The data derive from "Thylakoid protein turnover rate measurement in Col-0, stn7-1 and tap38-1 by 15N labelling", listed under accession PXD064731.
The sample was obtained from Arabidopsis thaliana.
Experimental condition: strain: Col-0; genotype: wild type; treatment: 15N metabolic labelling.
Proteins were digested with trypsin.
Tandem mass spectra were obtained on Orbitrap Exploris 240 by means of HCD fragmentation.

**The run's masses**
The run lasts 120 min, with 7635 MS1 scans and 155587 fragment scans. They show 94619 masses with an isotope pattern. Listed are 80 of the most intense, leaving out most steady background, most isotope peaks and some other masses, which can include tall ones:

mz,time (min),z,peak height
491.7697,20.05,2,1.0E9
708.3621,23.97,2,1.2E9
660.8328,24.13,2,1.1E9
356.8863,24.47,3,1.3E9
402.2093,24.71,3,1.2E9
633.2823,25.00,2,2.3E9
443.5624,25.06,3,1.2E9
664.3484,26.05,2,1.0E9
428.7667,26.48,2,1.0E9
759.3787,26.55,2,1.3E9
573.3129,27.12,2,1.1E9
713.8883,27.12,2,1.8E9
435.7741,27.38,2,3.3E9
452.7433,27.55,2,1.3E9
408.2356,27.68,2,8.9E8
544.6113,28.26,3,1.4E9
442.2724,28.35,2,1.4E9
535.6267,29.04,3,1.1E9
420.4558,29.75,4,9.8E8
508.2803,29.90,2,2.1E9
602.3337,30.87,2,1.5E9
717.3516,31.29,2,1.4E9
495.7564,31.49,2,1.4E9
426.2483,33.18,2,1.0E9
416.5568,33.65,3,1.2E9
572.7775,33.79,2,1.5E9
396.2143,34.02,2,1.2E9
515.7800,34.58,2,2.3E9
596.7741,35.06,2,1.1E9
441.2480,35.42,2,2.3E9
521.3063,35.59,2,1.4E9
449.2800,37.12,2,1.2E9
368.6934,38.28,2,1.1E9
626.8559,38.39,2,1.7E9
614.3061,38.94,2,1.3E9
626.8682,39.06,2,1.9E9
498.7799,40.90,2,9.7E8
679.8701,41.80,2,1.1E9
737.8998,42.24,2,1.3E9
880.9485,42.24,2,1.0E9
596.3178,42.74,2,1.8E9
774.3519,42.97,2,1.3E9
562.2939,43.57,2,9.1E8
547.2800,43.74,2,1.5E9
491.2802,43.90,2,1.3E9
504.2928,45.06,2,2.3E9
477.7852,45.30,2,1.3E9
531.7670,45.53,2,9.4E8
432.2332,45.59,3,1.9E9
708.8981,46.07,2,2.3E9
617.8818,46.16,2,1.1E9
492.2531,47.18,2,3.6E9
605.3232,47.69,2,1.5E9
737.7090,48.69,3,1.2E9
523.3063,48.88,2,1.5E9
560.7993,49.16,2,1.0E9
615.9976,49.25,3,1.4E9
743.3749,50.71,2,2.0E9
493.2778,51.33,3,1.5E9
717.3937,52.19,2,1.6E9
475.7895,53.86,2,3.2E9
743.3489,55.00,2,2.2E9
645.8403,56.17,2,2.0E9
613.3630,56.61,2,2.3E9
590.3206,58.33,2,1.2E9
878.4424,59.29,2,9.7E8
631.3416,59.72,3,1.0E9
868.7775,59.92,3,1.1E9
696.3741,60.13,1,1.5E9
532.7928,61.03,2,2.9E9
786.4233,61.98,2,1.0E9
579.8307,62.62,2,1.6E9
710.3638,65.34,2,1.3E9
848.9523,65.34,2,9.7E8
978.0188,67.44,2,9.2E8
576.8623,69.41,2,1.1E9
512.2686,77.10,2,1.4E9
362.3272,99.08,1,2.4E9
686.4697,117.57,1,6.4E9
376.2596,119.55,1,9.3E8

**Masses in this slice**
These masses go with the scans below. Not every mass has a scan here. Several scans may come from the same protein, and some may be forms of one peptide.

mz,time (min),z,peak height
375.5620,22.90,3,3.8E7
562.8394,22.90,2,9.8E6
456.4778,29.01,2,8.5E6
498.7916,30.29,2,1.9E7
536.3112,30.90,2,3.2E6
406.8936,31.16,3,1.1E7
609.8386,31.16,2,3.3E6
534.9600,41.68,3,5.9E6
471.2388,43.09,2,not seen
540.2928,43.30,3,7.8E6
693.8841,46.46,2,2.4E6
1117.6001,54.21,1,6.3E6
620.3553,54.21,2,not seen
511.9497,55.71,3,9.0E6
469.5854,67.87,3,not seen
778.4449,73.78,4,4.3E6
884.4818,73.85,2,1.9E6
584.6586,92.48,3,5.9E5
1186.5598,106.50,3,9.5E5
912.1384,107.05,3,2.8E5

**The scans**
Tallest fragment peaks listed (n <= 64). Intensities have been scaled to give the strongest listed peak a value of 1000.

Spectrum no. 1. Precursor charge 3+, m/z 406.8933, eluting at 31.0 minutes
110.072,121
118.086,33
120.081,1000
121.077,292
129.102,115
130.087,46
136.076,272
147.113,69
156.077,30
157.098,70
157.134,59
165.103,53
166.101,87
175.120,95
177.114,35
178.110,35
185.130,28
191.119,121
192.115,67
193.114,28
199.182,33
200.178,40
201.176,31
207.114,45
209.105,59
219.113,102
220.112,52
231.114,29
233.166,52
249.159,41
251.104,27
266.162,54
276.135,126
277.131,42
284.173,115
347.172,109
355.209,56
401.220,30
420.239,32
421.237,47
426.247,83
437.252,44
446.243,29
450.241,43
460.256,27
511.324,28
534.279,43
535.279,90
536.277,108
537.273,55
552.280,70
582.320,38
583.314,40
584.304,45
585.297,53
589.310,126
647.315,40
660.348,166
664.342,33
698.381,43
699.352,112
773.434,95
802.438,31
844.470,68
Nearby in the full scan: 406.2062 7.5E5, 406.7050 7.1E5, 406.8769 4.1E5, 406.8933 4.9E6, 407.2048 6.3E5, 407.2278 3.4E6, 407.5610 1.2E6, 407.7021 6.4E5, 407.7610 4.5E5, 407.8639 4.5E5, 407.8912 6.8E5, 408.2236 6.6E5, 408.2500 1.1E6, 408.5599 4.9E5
Rank 1: VGAFALAYAAHK
Est. probability: 0.99
Protein: hypothetical protein (AT9943_LOCUS7823, A0A7G2EE86)
Identified fragments: 120.081 -> imm(F) | 136.076 -> imm(Y) | 660.348 -> y6 | 589.310 -> y5 | 276.135 -> GAF internal | 191.119 -> AF-CO internal | 110.072 -> imm(H) | 129.102 -> a2 | 284.173 -> y2 | 347.172 -> GAFA internal | 219.113 -> AF internal | 773.434 -> y7 | 426.247 -> y4 | 157.098 -> b2 | 147.113 -> y1 | 844.470 -> y8 | 157.134 -> AL-CO internal | 209.105 -> AH internal | 355.209 -> y3 | 266.162 -> y2-H2O | 130.087 -> y1-NH3 | 178.110 -> y3++ | 401.220 -> parent-NH3+++ | 446.243 -> b5 | 185.130 -> AL internal

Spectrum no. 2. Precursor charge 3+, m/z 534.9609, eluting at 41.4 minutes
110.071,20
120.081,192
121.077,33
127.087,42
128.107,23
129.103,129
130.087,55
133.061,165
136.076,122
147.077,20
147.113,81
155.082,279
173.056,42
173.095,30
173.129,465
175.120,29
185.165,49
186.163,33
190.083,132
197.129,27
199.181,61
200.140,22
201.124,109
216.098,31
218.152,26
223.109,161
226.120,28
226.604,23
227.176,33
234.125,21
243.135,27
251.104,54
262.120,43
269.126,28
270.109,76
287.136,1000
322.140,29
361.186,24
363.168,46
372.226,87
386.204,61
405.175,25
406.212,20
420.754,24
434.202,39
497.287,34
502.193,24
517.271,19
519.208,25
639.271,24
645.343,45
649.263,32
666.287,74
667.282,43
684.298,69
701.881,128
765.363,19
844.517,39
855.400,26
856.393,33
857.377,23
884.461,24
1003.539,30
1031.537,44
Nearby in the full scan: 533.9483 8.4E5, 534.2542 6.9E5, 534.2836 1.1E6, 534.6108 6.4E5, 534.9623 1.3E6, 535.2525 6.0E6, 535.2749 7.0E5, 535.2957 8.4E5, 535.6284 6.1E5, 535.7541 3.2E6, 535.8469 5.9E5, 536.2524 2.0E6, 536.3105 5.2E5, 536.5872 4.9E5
Rank 1: TVISDRPLW[+15.9949]FPGAK
Est. probability: 0.35
Protein: Chlorophyll a-b binding protein CP29.2, chloroplastic (LHCB4.2, Q9XF88), if the peptide is right
Identified fragments: 173.129 -> a2 | 120.081 -> imm(F) | 129.103 -> y1-H2O | 701.881 -> y12++ | 201.124 -> b2 | 372.226 -> y4 | 147.113 -> y1 | 130.087 -> y1-NH3 | 645.343 -> y11++ | 226.120 -> PGA internal | 218.152 -> y2 | 361.186 -> y6++ | 200.140 -> y2-H2O

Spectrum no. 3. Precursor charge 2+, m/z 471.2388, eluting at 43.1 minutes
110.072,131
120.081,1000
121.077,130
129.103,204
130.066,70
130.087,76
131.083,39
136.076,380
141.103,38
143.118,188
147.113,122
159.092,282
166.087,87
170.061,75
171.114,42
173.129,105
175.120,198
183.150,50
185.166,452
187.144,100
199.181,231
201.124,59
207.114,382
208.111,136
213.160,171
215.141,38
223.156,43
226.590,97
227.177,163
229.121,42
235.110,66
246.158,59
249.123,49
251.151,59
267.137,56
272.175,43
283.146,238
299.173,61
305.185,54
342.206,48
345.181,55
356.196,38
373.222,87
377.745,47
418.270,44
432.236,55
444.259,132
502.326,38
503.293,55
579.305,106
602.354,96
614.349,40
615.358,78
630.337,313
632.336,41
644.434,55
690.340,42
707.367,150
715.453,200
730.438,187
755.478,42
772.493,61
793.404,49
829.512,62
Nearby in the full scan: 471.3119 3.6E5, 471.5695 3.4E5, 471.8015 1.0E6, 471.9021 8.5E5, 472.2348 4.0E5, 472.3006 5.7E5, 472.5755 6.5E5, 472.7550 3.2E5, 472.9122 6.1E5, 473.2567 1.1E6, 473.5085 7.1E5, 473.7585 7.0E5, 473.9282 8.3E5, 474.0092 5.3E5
Rank 1: SFQFWAR
Est. probability: 0.90
Also possible: FYWAPTR with an M+1 precursor, probability 0.05
The evidence is split between these peptides.
Protein: Protein kinase superfamily protein (At4g24810, F4JRQ4)
Identified fragments (first sequence): 120.081 -> imm(F) | 207.114 -> a2 | 159.092 -> imm(W) | 175.120 -> y1 | 707.367 -> y5 | 579.305 -> y4 | 235.110 -> b2 | 246.158 -> y2 | 432.236 -> y3 | 690.340 -> y5-NH3
Probably co-isolated: LVEVLLEK [z=2] - 147.113 -> y1 | 213.160 -> b2 | 342.206 -> b3 | 502.326 -> y4 | 730.438 -> y6 | 829.512 -> y7

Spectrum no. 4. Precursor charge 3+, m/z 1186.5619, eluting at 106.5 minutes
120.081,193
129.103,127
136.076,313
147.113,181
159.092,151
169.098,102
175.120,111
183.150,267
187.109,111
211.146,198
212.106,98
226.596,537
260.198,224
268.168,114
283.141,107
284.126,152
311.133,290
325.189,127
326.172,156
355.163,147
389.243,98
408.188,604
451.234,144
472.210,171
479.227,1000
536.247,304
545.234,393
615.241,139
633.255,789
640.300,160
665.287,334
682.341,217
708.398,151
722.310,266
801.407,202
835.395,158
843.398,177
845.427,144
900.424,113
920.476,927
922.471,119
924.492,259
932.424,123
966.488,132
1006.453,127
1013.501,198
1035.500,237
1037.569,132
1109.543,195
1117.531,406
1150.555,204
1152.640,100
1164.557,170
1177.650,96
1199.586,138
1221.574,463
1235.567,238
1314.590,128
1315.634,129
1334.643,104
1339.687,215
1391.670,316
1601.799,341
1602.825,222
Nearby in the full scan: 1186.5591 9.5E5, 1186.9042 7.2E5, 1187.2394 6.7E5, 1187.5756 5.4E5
Rank 1: no confident match

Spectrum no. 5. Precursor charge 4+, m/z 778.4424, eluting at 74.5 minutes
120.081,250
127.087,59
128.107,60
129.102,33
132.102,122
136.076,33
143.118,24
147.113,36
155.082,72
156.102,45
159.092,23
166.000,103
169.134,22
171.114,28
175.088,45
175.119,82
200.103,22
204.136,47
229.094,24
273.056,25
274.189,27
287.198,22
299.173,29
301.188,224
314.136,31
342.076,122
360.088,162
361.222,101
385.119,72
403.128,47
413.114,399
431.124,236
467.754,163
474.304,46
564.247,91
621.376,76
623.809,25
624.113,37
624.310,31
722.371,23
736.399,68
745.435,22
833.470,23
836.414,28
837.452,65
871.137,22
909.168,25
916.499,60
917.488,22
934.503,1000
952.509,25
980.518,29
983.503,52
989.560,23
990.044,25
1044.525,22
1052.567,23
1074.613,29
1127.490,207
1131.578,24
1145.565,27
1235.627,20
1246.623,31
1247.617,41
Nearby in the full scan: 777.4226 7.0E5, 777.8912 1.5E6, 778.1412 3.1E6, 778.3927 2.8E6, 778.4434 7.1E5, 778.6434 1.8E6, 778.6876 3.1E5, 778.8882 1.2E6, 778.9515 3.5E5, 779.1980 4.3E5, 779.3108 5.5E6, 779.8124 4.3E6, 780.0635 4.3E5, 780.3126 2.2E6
Rank 1: AQLQLAEIKHARLAMVGFLGFAVQAAATGK
Est. probability: 0.60
Protein: Chlorophyll a-b binding protein CP29.2, chloroplastic (LHCB4.2, Q9XF88), if the peptide is right
Identified fragments: 120.081 -> imm(F) | 736.399 -> b7-H2O | 204.136 -> y2 | 147.113 -> y1 | 129.102 -> y1-H2O | 1074.613 -> b20++ | 990.044 -> y20++ | 989.560 -> b18++ | 200.103 -> b2

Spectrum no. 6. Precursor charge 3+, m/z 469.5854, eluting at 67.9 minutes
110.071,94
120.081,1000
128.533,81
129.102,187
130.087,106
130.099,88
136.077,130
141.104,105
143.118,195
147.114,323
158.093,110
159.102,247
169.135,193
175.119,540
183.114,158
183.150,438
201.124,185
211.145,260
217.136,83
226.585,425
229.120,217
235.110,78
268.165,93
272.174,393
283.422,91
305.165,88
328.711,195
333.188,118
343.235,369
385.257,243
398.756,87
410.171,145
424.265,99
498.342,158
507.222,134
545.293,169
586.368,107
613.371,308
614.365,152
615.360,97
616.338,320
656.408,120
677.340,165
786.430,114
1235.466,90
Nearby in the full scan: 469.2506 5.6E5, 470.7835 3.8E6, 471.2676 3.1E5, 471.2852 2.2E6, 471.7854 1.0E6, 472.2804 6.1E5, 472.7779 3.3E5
Rank 1: FFDPLGLASDPVK with an M+1 precursor
Est. probability: 0.99
Protein: Chlorophyll a-b binding protein CP29.2, chloroplastic (LHCB4.2, Q9XF88)
Identified fragments: 120.081 -> imm(F) | 343.235 -> y3 | 147.114 -> y1 | 616.338 -> y6 | 129.102 -> y1-H2O | 545.293 -> y5 | 677.340 -> b6 | 410.171 -> b3 | 507.222 -> b4 | 786.430 -> y8 | 130.087 -> y1-NH3 | 268.165 -> PLG internal

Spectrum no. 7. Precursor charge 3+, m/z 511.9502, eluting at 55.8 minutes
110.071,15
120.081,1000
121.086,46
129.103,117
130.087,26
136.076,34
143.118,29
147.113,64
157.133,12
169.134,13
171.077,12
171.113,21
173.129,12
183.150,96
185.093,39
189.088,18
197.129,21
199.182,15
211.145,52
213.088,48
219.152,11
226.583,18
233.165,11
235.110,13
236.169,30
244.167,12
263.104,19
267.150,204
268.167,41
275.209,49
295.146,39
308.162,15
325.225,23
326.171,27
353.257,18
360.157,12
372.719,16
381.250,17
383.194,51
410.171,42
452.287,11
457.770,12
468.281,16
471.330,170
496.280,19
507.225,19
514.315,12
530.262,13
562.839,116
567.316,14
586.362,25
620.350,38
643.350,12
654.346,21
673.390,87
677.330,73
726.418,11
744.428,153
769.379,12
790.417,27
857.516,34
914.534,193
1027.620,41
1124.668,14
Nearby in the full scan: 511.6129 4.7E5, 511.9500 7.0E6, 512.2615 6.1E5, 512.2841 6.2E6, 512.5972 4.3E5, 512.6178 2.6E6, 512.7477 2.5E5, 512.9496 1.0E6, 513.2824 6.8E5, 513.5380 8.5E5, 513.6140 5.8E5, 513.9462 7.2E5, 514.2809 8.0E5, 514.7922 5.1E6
Rank 1: FFDPLGLASDPVKK
Est. probability: 0.99
Protein: Chlorophyll a-b binding protein CP29.2, chloroplastic (LHCB4.2, Q9XF88)
Identified fragments: 120.081 -> imm(F) | 267.150 -> a2 | 914.534 -> y9 | 471.330 -> y4 | 744.428 -> y7 | 129.103 -> y1-H2O | 562.839 -> y11++ | 183.150 -> PL-CO internal | 673.390 -> y6 | 677.330 -> b6 | 147.113 -> y1 | 211.145 -> PL internal | 383.194 -> DPLG internal | 275.209 -> y2 | 213.088 -> DP internal | 121.086 -> imm(F) M+1 | 410.171 -> b3 | 268.167 -> PLG internal | 1027.620 -> y10 | 185.093 -> DP-CO internal | 295.146 -> b2 | 620.350 -> y12++ | 857.516 -> y8 | 236.169 -> y4++ | 143.118 -> LG-CO internal | 790.417 -> b7 | 326.171 -> DPL internal | 130.087 -> y1-NH3 | 586.362 -> y5 | 325.225 -> PVK internal | 197.129 -> PV internal | 171.113 -> LG internal | 263.104 -> FD internal | 507.225 -> b4 | 381.250 -> PLGL internal | 372.719 -> y7++ | 1124.668 -> y11 | 169.134 -> PV-CO internal | 235.110 -> FD-CO internal | 457.770 -> y9++ | 360.157 -> FDP internal | 514.315 -> y10++ | 452.287 -> PLGLA internal | 726.418 -> y7-H2O

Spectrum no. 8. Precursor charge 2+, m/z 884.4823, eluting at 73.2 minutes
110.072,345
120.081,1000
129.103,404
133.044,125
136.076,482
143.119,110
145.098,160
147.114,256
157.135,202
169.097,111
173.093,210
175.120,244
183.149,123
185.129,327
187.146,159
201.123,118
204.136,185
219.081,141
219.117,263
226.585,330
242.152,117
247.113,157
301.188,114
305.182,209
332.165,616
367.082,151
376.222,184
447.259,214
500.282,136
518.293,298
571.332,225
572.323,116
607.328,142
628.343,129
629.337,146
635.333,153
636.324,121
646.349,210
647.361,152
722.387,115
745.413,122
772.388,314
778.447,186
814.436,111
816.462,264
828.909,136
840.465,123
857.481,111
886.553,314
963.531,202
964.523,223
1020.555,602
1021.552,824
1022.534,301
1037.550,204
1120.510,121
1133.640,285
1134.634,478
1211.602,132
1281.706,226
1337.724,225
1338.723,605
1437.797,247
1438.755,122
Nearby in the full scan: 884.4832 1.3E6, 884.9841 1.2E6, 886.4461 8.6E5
Rank 1: LAM[+15.9949]VGFLGFAVQAAATGK
Est. probability: 0.99
Protein: Chlorophyll a-b binding protein CP29.2, chloroplastic (LHCB4.2, Q9XF88)
Identified fragments: 120.081 -> imm(F) | 332.165 -> b3 | 1020.555 -> y11 | 129.103 -> y1-H2O | 185.129 -> b2 | 518.293 -> y6 | 1133.640 -> y12 | 816.462 -> y9 | 147.114 -> y1 | 1337.724 -> y14 | 447.259 -> y5 | 646.349 -> y7 | 305.182 -> y3 | 157.135 -> a2 | 963.531 -> y10 | 204.136 -> y2 | 376.222 -> y4 | 635.333 -> b6 | 629.337 -> y7-NH3 | 607.328 -> a6 | 500.282 -> y6-H2O | 628.343 -> y7-H2O | 745.413 -> y8

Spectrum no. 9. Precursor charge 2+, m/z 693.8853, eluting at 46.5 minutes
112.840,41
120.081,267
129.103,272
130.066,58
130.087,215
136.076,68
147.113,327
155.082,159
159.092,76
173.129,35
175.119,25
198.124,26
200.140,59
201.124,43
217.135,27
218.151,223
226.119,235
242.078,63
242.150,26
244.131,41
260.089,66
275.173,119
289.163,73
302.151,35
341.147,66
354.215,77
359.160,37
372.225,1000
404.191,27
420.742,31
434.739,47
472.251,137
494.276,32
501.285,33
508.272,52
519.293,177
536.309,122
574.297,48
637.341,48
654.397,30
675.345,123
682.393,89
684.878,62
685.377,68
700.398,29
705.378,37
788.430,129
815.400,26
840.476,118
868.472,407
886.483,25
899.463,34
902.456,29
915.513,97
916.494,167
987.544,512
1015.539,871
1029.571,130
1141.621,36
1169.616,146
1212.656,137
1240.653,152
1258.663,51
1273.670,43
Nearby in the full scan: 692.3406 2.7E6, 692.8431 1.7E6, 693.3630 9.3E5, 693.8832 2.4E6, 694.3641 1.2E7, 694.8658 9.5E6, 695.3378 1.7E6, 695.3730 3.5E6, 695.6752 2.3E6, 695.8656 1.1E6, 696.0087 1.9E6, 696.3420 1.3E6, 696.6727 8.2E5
Rank 1: ISDRPLWFPGAK
Est. probability: 0.99
Protein: Chlorophyll a-b binding protein CP29.2, chloroplastic (LHCB4.2, Q9XF88)
Identified fragments: 372.225 -> y4 | 1015.539 -> b8 | 987.544 -> a8 | 868.472 -> b7 | 147.113 -> y1 | 129.103 -> y1-H2O | 120.081 -> imm(F) | 226.119 -> PGA internal | 218.151 -> y2 | 130.087 -> y1-NH3 | 519.293 -> y5 | 155.082 -> PG internal | 1240.653 -> b11 | 1169.616 -> b10 | 472.251 -> b4 | 1212.656 -> a11 | 536.309 -> y9++ | 275.173 -> y3 | 840.476 -> a7 | 915.513 -> y8 | 682.393 -> b6 | 354.215 -> y4-H2O | 159.092 -> imm(W) | 685.377 -> parent-H2O++ M+1 | 684.878 -> parent-H2O++ | 200.140 -> y2-H2O | 508.272 -> b8++ | 637.341 -> y11++ | 434.739 -> b7++ | 1273.670 -> y11 | 201.124 -> b2 | 705.378 -> y6 | 1141.621 -> a10 | 173.129 -> a2 | 302.151 -> FPG internal | 654.397 -> a6

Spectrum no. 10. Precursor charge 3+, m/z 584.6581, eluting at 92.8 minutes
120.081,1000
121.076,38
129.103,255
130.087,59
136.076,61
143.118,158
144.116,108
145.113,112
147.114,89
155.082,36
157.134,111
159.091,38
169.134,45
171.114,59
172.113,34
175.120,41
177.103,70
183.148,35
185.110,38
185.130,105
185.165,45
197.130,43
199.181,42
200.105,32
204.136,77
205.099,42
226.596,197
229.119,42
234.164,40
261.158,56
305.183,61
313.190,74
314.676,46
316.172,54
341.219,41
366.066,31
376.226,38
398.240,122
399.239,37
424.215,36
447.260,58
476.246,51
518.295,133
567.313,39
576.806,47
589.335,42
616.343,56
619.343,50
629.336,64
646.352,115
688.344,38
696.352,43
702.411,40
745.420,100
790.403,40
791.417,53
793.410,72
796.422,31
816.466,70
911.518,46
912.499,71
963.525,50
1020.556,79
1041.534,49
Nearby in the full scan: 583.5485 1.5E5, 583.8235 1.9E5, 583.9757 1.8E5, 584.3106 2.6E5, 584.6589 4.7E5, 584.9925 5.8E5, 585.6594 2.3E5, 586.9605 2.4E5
Against scan 8, this peptide measures about 16.00 Da lighter. Recurring here: that scan's y4, y5, y6, y7, y8, y9, y10 and y11. Moved by the same mass: scan 8's b3 to 316.172, b6 to 619.343.
Rank 1: LAMVGFLGFAVQAAATGK
Est. probability: 0.99
Protein: Chlorophyll a-b binding protein CP29.2, chloroplastic (LHCB4.2, Q9XF88)
Identified fragments: 120.081 -> imm(F) | 129.103 -> y1-H2O | 143.118 -> LG-CO internal | 518.295 -> y6 | 646.352 -> y7 | 157.134 -> a2 | 185.130 -> b2 | 745.420 -> y8 | 147.114 -> y1 | 1020.556 -> y11 | 204.136 -> y2 | 177.103 -> GF-CO internal | 816.466 -> y9 | 629.336 -> y7-NH3 | 305.183 -> y3 | 130.087 -> y1-NH3 | 171.114 -> LG internal | 447.260 -> y5 | 316.172 -> b3 | 963.525 -> y10 | 619.343 -> b6 | 314.676 -> y7-H2O++ | 205.099 -> GF internal | 567.313 -> y12++ | 376.226 -> y4 | 200.105 -> QA internal

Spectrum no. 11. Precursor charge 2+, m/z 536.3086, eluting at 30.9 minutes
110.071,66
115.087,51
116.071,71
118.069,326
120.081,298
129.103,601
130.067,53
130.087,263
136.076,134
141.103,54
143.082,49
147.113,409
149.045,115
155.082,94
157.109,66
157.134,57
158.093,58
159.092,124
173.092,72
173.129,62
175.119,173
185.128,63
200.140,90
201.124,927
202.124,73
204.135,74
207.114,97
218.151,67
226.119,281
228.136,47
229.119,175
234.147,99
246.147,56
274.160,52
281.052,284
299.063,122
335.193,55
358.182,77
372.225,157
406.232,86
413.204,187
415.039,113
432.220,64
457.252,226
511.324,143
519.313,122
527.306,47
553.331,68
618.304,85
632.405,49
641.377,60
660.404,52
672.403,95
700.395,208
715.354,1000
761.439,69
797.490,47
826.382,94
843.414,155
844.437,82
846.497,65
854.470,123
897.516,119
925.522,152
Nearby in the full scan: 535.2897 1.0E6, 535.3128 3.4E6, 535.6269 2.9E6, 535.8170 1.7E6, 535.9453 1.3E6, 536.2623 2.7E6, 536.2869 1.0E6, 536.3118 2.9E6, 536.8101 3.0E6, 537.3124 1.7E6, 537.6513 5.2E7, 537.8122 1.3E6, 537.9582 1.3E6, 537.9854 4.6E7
Against scan 9, the neutral mass is about 315.15 Da lighter. Recurring here: scan 9's y1, y2 and y4. Shifted by that mass: scan 9's b7 to 553.331 (b4 here), b8 to 700.395 (b5 here), b10 to 854.470 (b7 here).
Rank 1: RPLWFPGAK
Est. probability: 0.98
Protein: Chlorophyll a-b binding protein CP29.2, chloroplastic (LHCB4.2, Q9XF88)
Identified fragments: 201.124 -> y2-NH3 | 129.103 -> y1-H2O | 147.113 -> y1 | 120.081 -> imm(F) | 226.119 -> PGA internal | 130.087 -> y1-NH3 | 700.395 -> b5 | 372.225 -> y4 | 159.092 -> imm(W) | 854.470 -> b7 | 672.403 -> a5 | 200.140 -> y2-H2O | 553.331 -> b4 | 218.151 -> y2 | 527.306 -> parent-H2O++

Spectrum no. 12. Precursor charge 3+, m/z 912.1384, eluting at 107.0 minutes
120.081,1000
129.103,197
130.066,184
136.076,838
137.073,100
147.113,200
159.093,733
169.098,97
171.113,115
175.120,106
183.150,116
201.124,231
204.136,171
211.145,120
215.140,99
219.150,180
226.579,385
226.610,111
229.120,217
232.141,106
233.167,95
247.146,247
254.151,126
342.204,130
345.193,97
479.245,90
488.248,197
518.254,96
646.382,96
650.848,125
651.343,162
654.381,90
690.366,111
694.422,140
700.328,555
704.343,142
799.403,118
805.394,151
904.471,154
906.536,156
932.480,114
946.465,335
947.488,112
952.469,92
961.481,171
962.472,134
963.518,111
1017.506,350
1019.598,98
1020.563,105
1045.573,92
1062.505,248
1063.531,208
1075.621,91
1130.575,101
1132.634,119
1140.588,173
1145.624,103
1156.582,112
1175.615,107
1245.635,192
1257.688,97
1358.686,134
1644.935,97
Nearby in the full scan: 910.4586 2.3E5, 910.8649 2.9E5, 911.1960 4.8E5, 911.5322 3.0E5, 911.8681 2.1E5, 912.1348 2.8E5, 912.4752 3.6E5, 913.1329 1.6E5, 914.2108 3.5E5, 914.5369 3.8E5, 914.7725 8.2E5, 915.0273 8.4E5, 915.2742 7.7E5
Rank 1: WAM[+15.9949]LATLGAITVEWLTGVTWQDAGK
Est. probability: 0.90
Protein: Chlorophyll a-b binding protein CP29.2, chloroplastic (LHCB4.2, Q9XF88)
Identified fragments: 159.093 -> imm(W) | 1062.505 -> y10 | 147.113 -> y1 | 129.103 -> y1-H2O | 204.136 -> y2 | 961.481 -> y9 | 904.471 -> y8 | 805.394 -> y7 | 704.343 -> y6 | 1175.615 -> y11 | 1145.624 -> b11 | 518.254 -> y5

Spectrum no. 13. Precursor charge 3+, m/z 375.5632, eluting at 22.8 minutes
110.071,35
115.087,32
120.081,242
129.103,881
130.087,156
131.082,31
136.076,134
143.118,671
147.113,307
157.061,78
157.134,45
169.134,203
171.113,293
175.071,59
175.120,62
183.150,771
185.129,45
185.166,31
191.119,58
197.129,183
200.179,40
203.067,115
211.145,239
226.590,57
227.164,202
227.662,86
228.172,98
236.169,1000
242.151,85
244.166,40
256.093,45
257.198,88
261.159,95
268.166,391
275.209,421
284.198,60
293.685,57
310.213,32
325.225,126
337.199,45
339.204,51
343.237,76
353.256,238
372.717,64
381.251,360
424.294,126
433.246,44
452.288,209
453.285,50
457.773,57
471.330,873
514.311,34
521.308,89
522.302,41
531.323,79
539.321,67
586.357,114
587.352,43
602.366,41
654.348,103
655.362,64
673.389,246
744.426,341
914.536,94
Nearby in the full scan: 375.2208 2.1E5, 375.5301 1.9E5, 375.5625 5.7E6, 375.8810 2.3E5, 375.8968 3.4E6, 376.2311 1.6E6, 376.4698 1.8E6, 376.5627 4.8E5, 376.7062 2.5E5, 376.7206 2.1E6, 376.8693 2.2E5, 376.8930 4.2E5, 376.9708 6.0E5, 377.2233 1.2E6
Relative to scan 7, the neutral mass is about 409.16 Da lighter. Shared peaks include that scan's y4++, y5, y6, y7, y7++, y9, y9++ and y10++. Shifted by that mass: scan 7's b6 to 268.166 (b3 here), b7 to 381.251 (b4 here).
Rank 1: PLGLASDPVKK
Est. probability: 0.99
Protein: Chlorophyll a-b binding protein CP29.2, chloroplastic (LHCB4.2, Q9XF88)
Identified fragments: 236.169 -> y4++ | 129.103 -> y1-H2O | 471.330 -> y4 | 183.150 -> a2 | 143.118 -> LG-CO internal | 275.209 -> y2 | 268.166 -> b3 | 381.251 -> b4 | 744.426 -> y7 | 147.113 -> y1 | 171.113 -> LG internal | 673.389 -> y6 | 211.145 -> b2 | 353.256 -> a4 | 452.288 -> b5 | 169.134 -> PV-CO internal | 197.129 -> PV internal | 130.087 -> y1-NH3 | 325.225 -> PVK internal | 424.294 -> a5 | 203.067 -> SD internal | 586.357 -> y5 | 654.348 -> b7 | 228.172 -> VK internal | 914.536 -> y9 | 521.308 -> b6-H2O | 257.198 -> y2-H2O | 242.151 -> GLA internal | 539.321 -> b6 | 372.717 -> y7++ | 284.198 -> LGL internal | 175.071 -> SD-CO internal | 293.685 -> y5++ | 457.773 -> y9++ | 185.129 -> LA internal | 337.199 -> y6++ | 157.134 -> LA-CO internal | 514.311 -> y10++

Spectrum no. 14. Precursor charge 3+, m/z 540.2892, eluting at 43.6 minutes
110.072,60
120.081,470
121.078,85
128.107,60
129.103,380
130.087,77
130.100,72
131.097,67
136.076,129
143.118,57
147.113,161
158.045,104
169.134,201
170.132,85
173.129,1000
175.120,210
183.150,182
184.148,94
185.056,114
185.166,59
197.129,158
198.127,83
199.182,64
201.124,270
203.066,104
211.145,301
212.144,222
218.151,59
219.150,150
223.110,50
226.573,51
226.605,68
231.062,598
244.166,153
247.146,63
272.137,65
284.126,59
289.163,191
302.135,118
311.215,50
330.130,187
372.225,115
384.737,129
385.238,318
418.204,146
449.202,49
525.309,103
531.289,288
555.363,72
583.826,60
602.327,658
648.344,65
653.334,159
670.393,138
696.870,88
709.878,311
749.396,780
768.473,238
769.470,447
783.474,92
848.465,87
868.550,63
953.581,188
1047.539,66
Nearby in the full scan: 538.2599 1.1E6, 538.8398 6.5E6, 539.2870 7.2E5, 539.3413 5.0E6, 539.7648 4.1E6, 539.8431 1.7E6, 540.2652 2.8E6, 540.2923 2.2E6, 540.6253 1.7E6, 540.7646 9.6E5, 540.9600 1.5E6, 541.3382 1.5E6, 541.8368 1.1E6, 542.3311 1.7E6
Rank 1: TVISDRPLW[+31.9898]FPGAK
Est. probability: 0.35
Protein: Chlorophyll a-b binding protein CP29.2, chloroplastic (LHCB4.2, Q9XF88), if the peptide is right
Identified fragments: 173.129 -> a2 | 120.081 -> imm(F) | 129.103 -> y1-H2O | 709.878 -> y12++ | 201.124 -> b2 | 147.113 -> y1 | 653.334 -> y11++ | 372.225 -> y4 | 130.087 -> y1-NH3 | 218.151 -> y2

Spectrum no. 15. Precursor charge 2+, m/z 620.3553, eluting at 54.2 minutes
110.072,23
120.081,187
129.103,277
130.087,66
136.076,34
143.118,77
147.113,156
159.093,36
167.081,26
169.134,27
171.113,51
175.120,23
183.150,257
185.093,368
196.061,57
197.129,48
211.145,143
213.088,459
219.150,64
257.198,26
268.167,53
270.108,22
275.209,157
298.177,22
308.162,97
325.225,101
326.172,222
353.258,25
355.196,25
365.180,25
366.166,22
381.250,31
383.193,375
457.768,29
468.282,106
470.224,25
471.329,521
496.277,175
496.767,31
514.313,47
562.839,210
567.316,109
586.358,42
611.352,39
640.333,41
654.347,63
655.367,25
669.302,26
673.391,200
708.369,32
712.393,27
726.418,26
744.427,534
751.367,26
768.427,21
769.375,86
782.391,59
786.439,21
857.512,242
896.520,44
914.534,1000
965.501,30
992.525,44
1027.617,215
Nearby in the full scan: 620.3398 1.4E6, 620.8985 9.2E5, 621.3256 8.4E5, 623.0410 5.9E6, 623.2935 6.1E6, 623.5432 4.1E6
Against scan 13, this peptide measures about 115.03 Da heavier. Shared peaks include scan 13's y2, y4, y5, y6, y7, y9, y9++ and y10++. Moved by the same mass: that scan's b2 to 326.172 (b3 here), b3 to 383.193 (b4 here), b4 to 496.277 (b5 here), b5 to 567.316 (b6 here), b6 to 654.347 (b7 here).
Rank 1: DPLGLASDPVKK
Est. probability: 0.99
Protein: Chlorophyll a-b binding protein CP29.2, chloroplastic (LHCB4.2, Q9XF88)
Identified fragments: 914.534 -> y9 | 744.427 -> y7 | 471.329 -> y4 | 213.088 -> b2 | 383.193 -> b4 | 185.093 -> a2 | 129.103 -> y1-H2O | 183.150 -> PL-CO internal | 857.512 -> y8 | 326.172 -> b3 | 1027.617 -> y10 | 562.839 -> y11++ | 673.391 -> y6 | 496.277 -> b5 | 275.209 -> y2 | 147.113 -> y1 | 211.145 -> PL internal | 567.316 -> b6 | 468.282 -> a5 | 325.225 -> PVK internal | 308.162 -> b3-H2O | 769.375 -> b8 | 143.118 -> LG-CO internal | 130.087 -> y1-NH3 | 654.347 -> b7 | 268.167 -> PLG internal | 171.113 -> LG internal | 197.129 -> PV internal | 514.313 -> y10++ | 896.520 -> y9-H2O | 586.358 -> y5 | 611.352 -> parent-H2O++ | 381.250 -> PLGL internal | 965.501 -> b10 | 457.768 -> y9++ | 169.134 -> PV-CO internal | 726.418 -> y7-H2O | 751.367 -> b8-H2O | 257.198 -> y2-H2O | 365.180 -> b4-H2O | 355.196 -> a4 | 298.177 -> a3

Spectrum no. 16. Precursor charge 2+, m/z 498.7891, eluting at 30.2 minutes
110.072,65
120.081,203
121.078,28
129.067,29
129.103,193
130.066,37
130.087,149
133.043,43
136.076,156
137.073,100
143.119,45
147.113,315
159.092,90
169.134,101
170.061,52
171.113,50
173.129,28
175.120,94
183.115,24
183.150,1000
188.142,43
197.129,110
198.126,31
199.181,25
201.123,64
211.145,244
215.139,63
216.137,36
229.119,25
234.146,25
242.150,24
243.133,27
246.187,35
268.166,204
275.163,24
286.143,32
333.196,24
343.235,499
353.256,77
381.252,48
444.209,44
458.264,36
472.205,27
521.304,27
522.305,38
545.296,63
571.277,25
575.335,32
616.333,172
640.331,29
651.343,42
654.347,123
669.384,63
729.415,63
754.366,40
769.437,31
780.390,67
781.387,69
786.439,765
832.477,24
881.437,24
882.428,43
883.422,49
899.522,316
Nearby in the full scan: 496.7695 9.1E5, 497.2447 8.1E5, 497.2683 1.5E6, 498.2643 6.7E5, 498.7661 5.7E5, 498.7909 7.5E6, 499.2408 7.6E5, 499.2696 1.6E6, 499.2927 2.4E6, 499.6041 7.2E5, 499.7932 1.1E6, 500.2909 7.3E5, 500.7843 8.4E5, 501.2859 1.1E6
Relative to scan 13, this peptide measures about 128.10 Da lighter. Recurring here: scan 13's b2, b3, b4, b7 and y1. Moved by the same mass: scan 13's y4 to 343.235 (y3 here), y5 to 458.264 (y4 here), y6 to 545.296 (y5 here), y7 to 616.333 (y6 here), y9 to 786.439 (y8 here).
Rank 1: PLGLASDPVK
Est. probability: 0.99
Protein: Chlorophyll a-b binding protein CP29.2, chloroplastic (LHCB4.2, Q9XF88)
Identified fragments: 183.150 -> a2 | 786.439 -> y8 | 343.235 -> y3 | 899.522 -> y9 | 147.113 -> y1 | 211.145 -> b2 | 268.166 -> b3 | 129.103 -> y1-H2O | 616.333 -> y6 | 130.087 -> y1-NH3 | 654.347 -> b7 | 197.129 -> PV internal | 169.134 -> PV-CO internal | 353.256 -> a4 | 545.296 -> y5 | 729.415 -> y7 | 171.113 -> LG internal | 381.252 -> b4 | 143.119 -> LG-CO internal | 458.264 -> y4 | 521.304 -> b6-H2O | 242.150 -> GLA internal

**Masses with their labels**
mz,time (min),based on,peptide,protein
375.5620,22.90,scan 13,PLGLASDPVKK,LHCB4.2
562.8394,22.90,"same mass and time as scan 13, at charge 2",PLGLASDPVKK,LHCB4.2
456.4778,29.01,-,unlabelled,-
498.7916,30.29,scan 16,PLGLASDPVK,LHCB4.2
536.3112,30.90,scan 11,RPLWFPGAK,LHCB4.2
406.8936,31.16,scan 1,VGAFALAYAAHK,hypothetical protein (A0A7G2EE86)
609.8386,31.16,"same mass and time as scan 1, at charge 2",VGAFALAYAAHK,hypothetical protein (A0A7G2EE86)
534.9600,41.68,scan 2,TVISDRPLW[+15.9949]FPGAK (only a guess),"LHCB4.2, if the peptide is right"
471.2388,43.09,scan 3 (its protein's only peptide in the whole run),SFQFWAR,Protein kinase superfamily protein (F4JRQ4) (rests on one peptide)
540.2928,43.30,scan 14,TVISDRPLW[+31.9898]FPGAK (only a guess),"LHCB4.2, if the peptide is right"
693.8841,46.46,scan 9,ISDRPLWFPGAK,LHCB4.2
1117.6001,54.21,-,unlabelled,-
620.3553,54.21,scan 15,DPLGLASDPVKK,LHCB4.2
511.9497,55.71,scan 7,FFDPLGLASDPVKK,LHCB4.2
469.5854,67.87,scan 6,FFDPLGLASDPVK with an M+1 precursor,LHCB4.2
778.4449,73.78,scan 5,AQLQLAEIKHARLAMVGFLGFAVQAAATGK (uncertain),"LHCB4.2, if the peptide is right"
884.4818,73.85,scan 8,LAM[+15.9949]VGFLGFAVQAAATGK,LHCB4.2
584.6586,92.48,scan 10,LAMVGFLGFAVQAAATGK,LHCB4.2
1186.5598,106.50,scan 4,unlabelled,-
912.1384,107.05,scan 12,WAM[+15.9949]LATLGAITVEWLTGVTWQDAGK,LHCB4.2

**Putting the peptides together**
- Scans 6, 7, 8, 9, 10, 11, 12, 13, 15 and 16: 9 peptides of Chlorophyll a-b binding protein CP29.2, chloroplastic (LHCB4.2, Q9XF88). These scans cover residues 49-60, 143-167, 219-232 and 245-262 of its 287 residues. Scans 2, 5 and 14 may belong here too.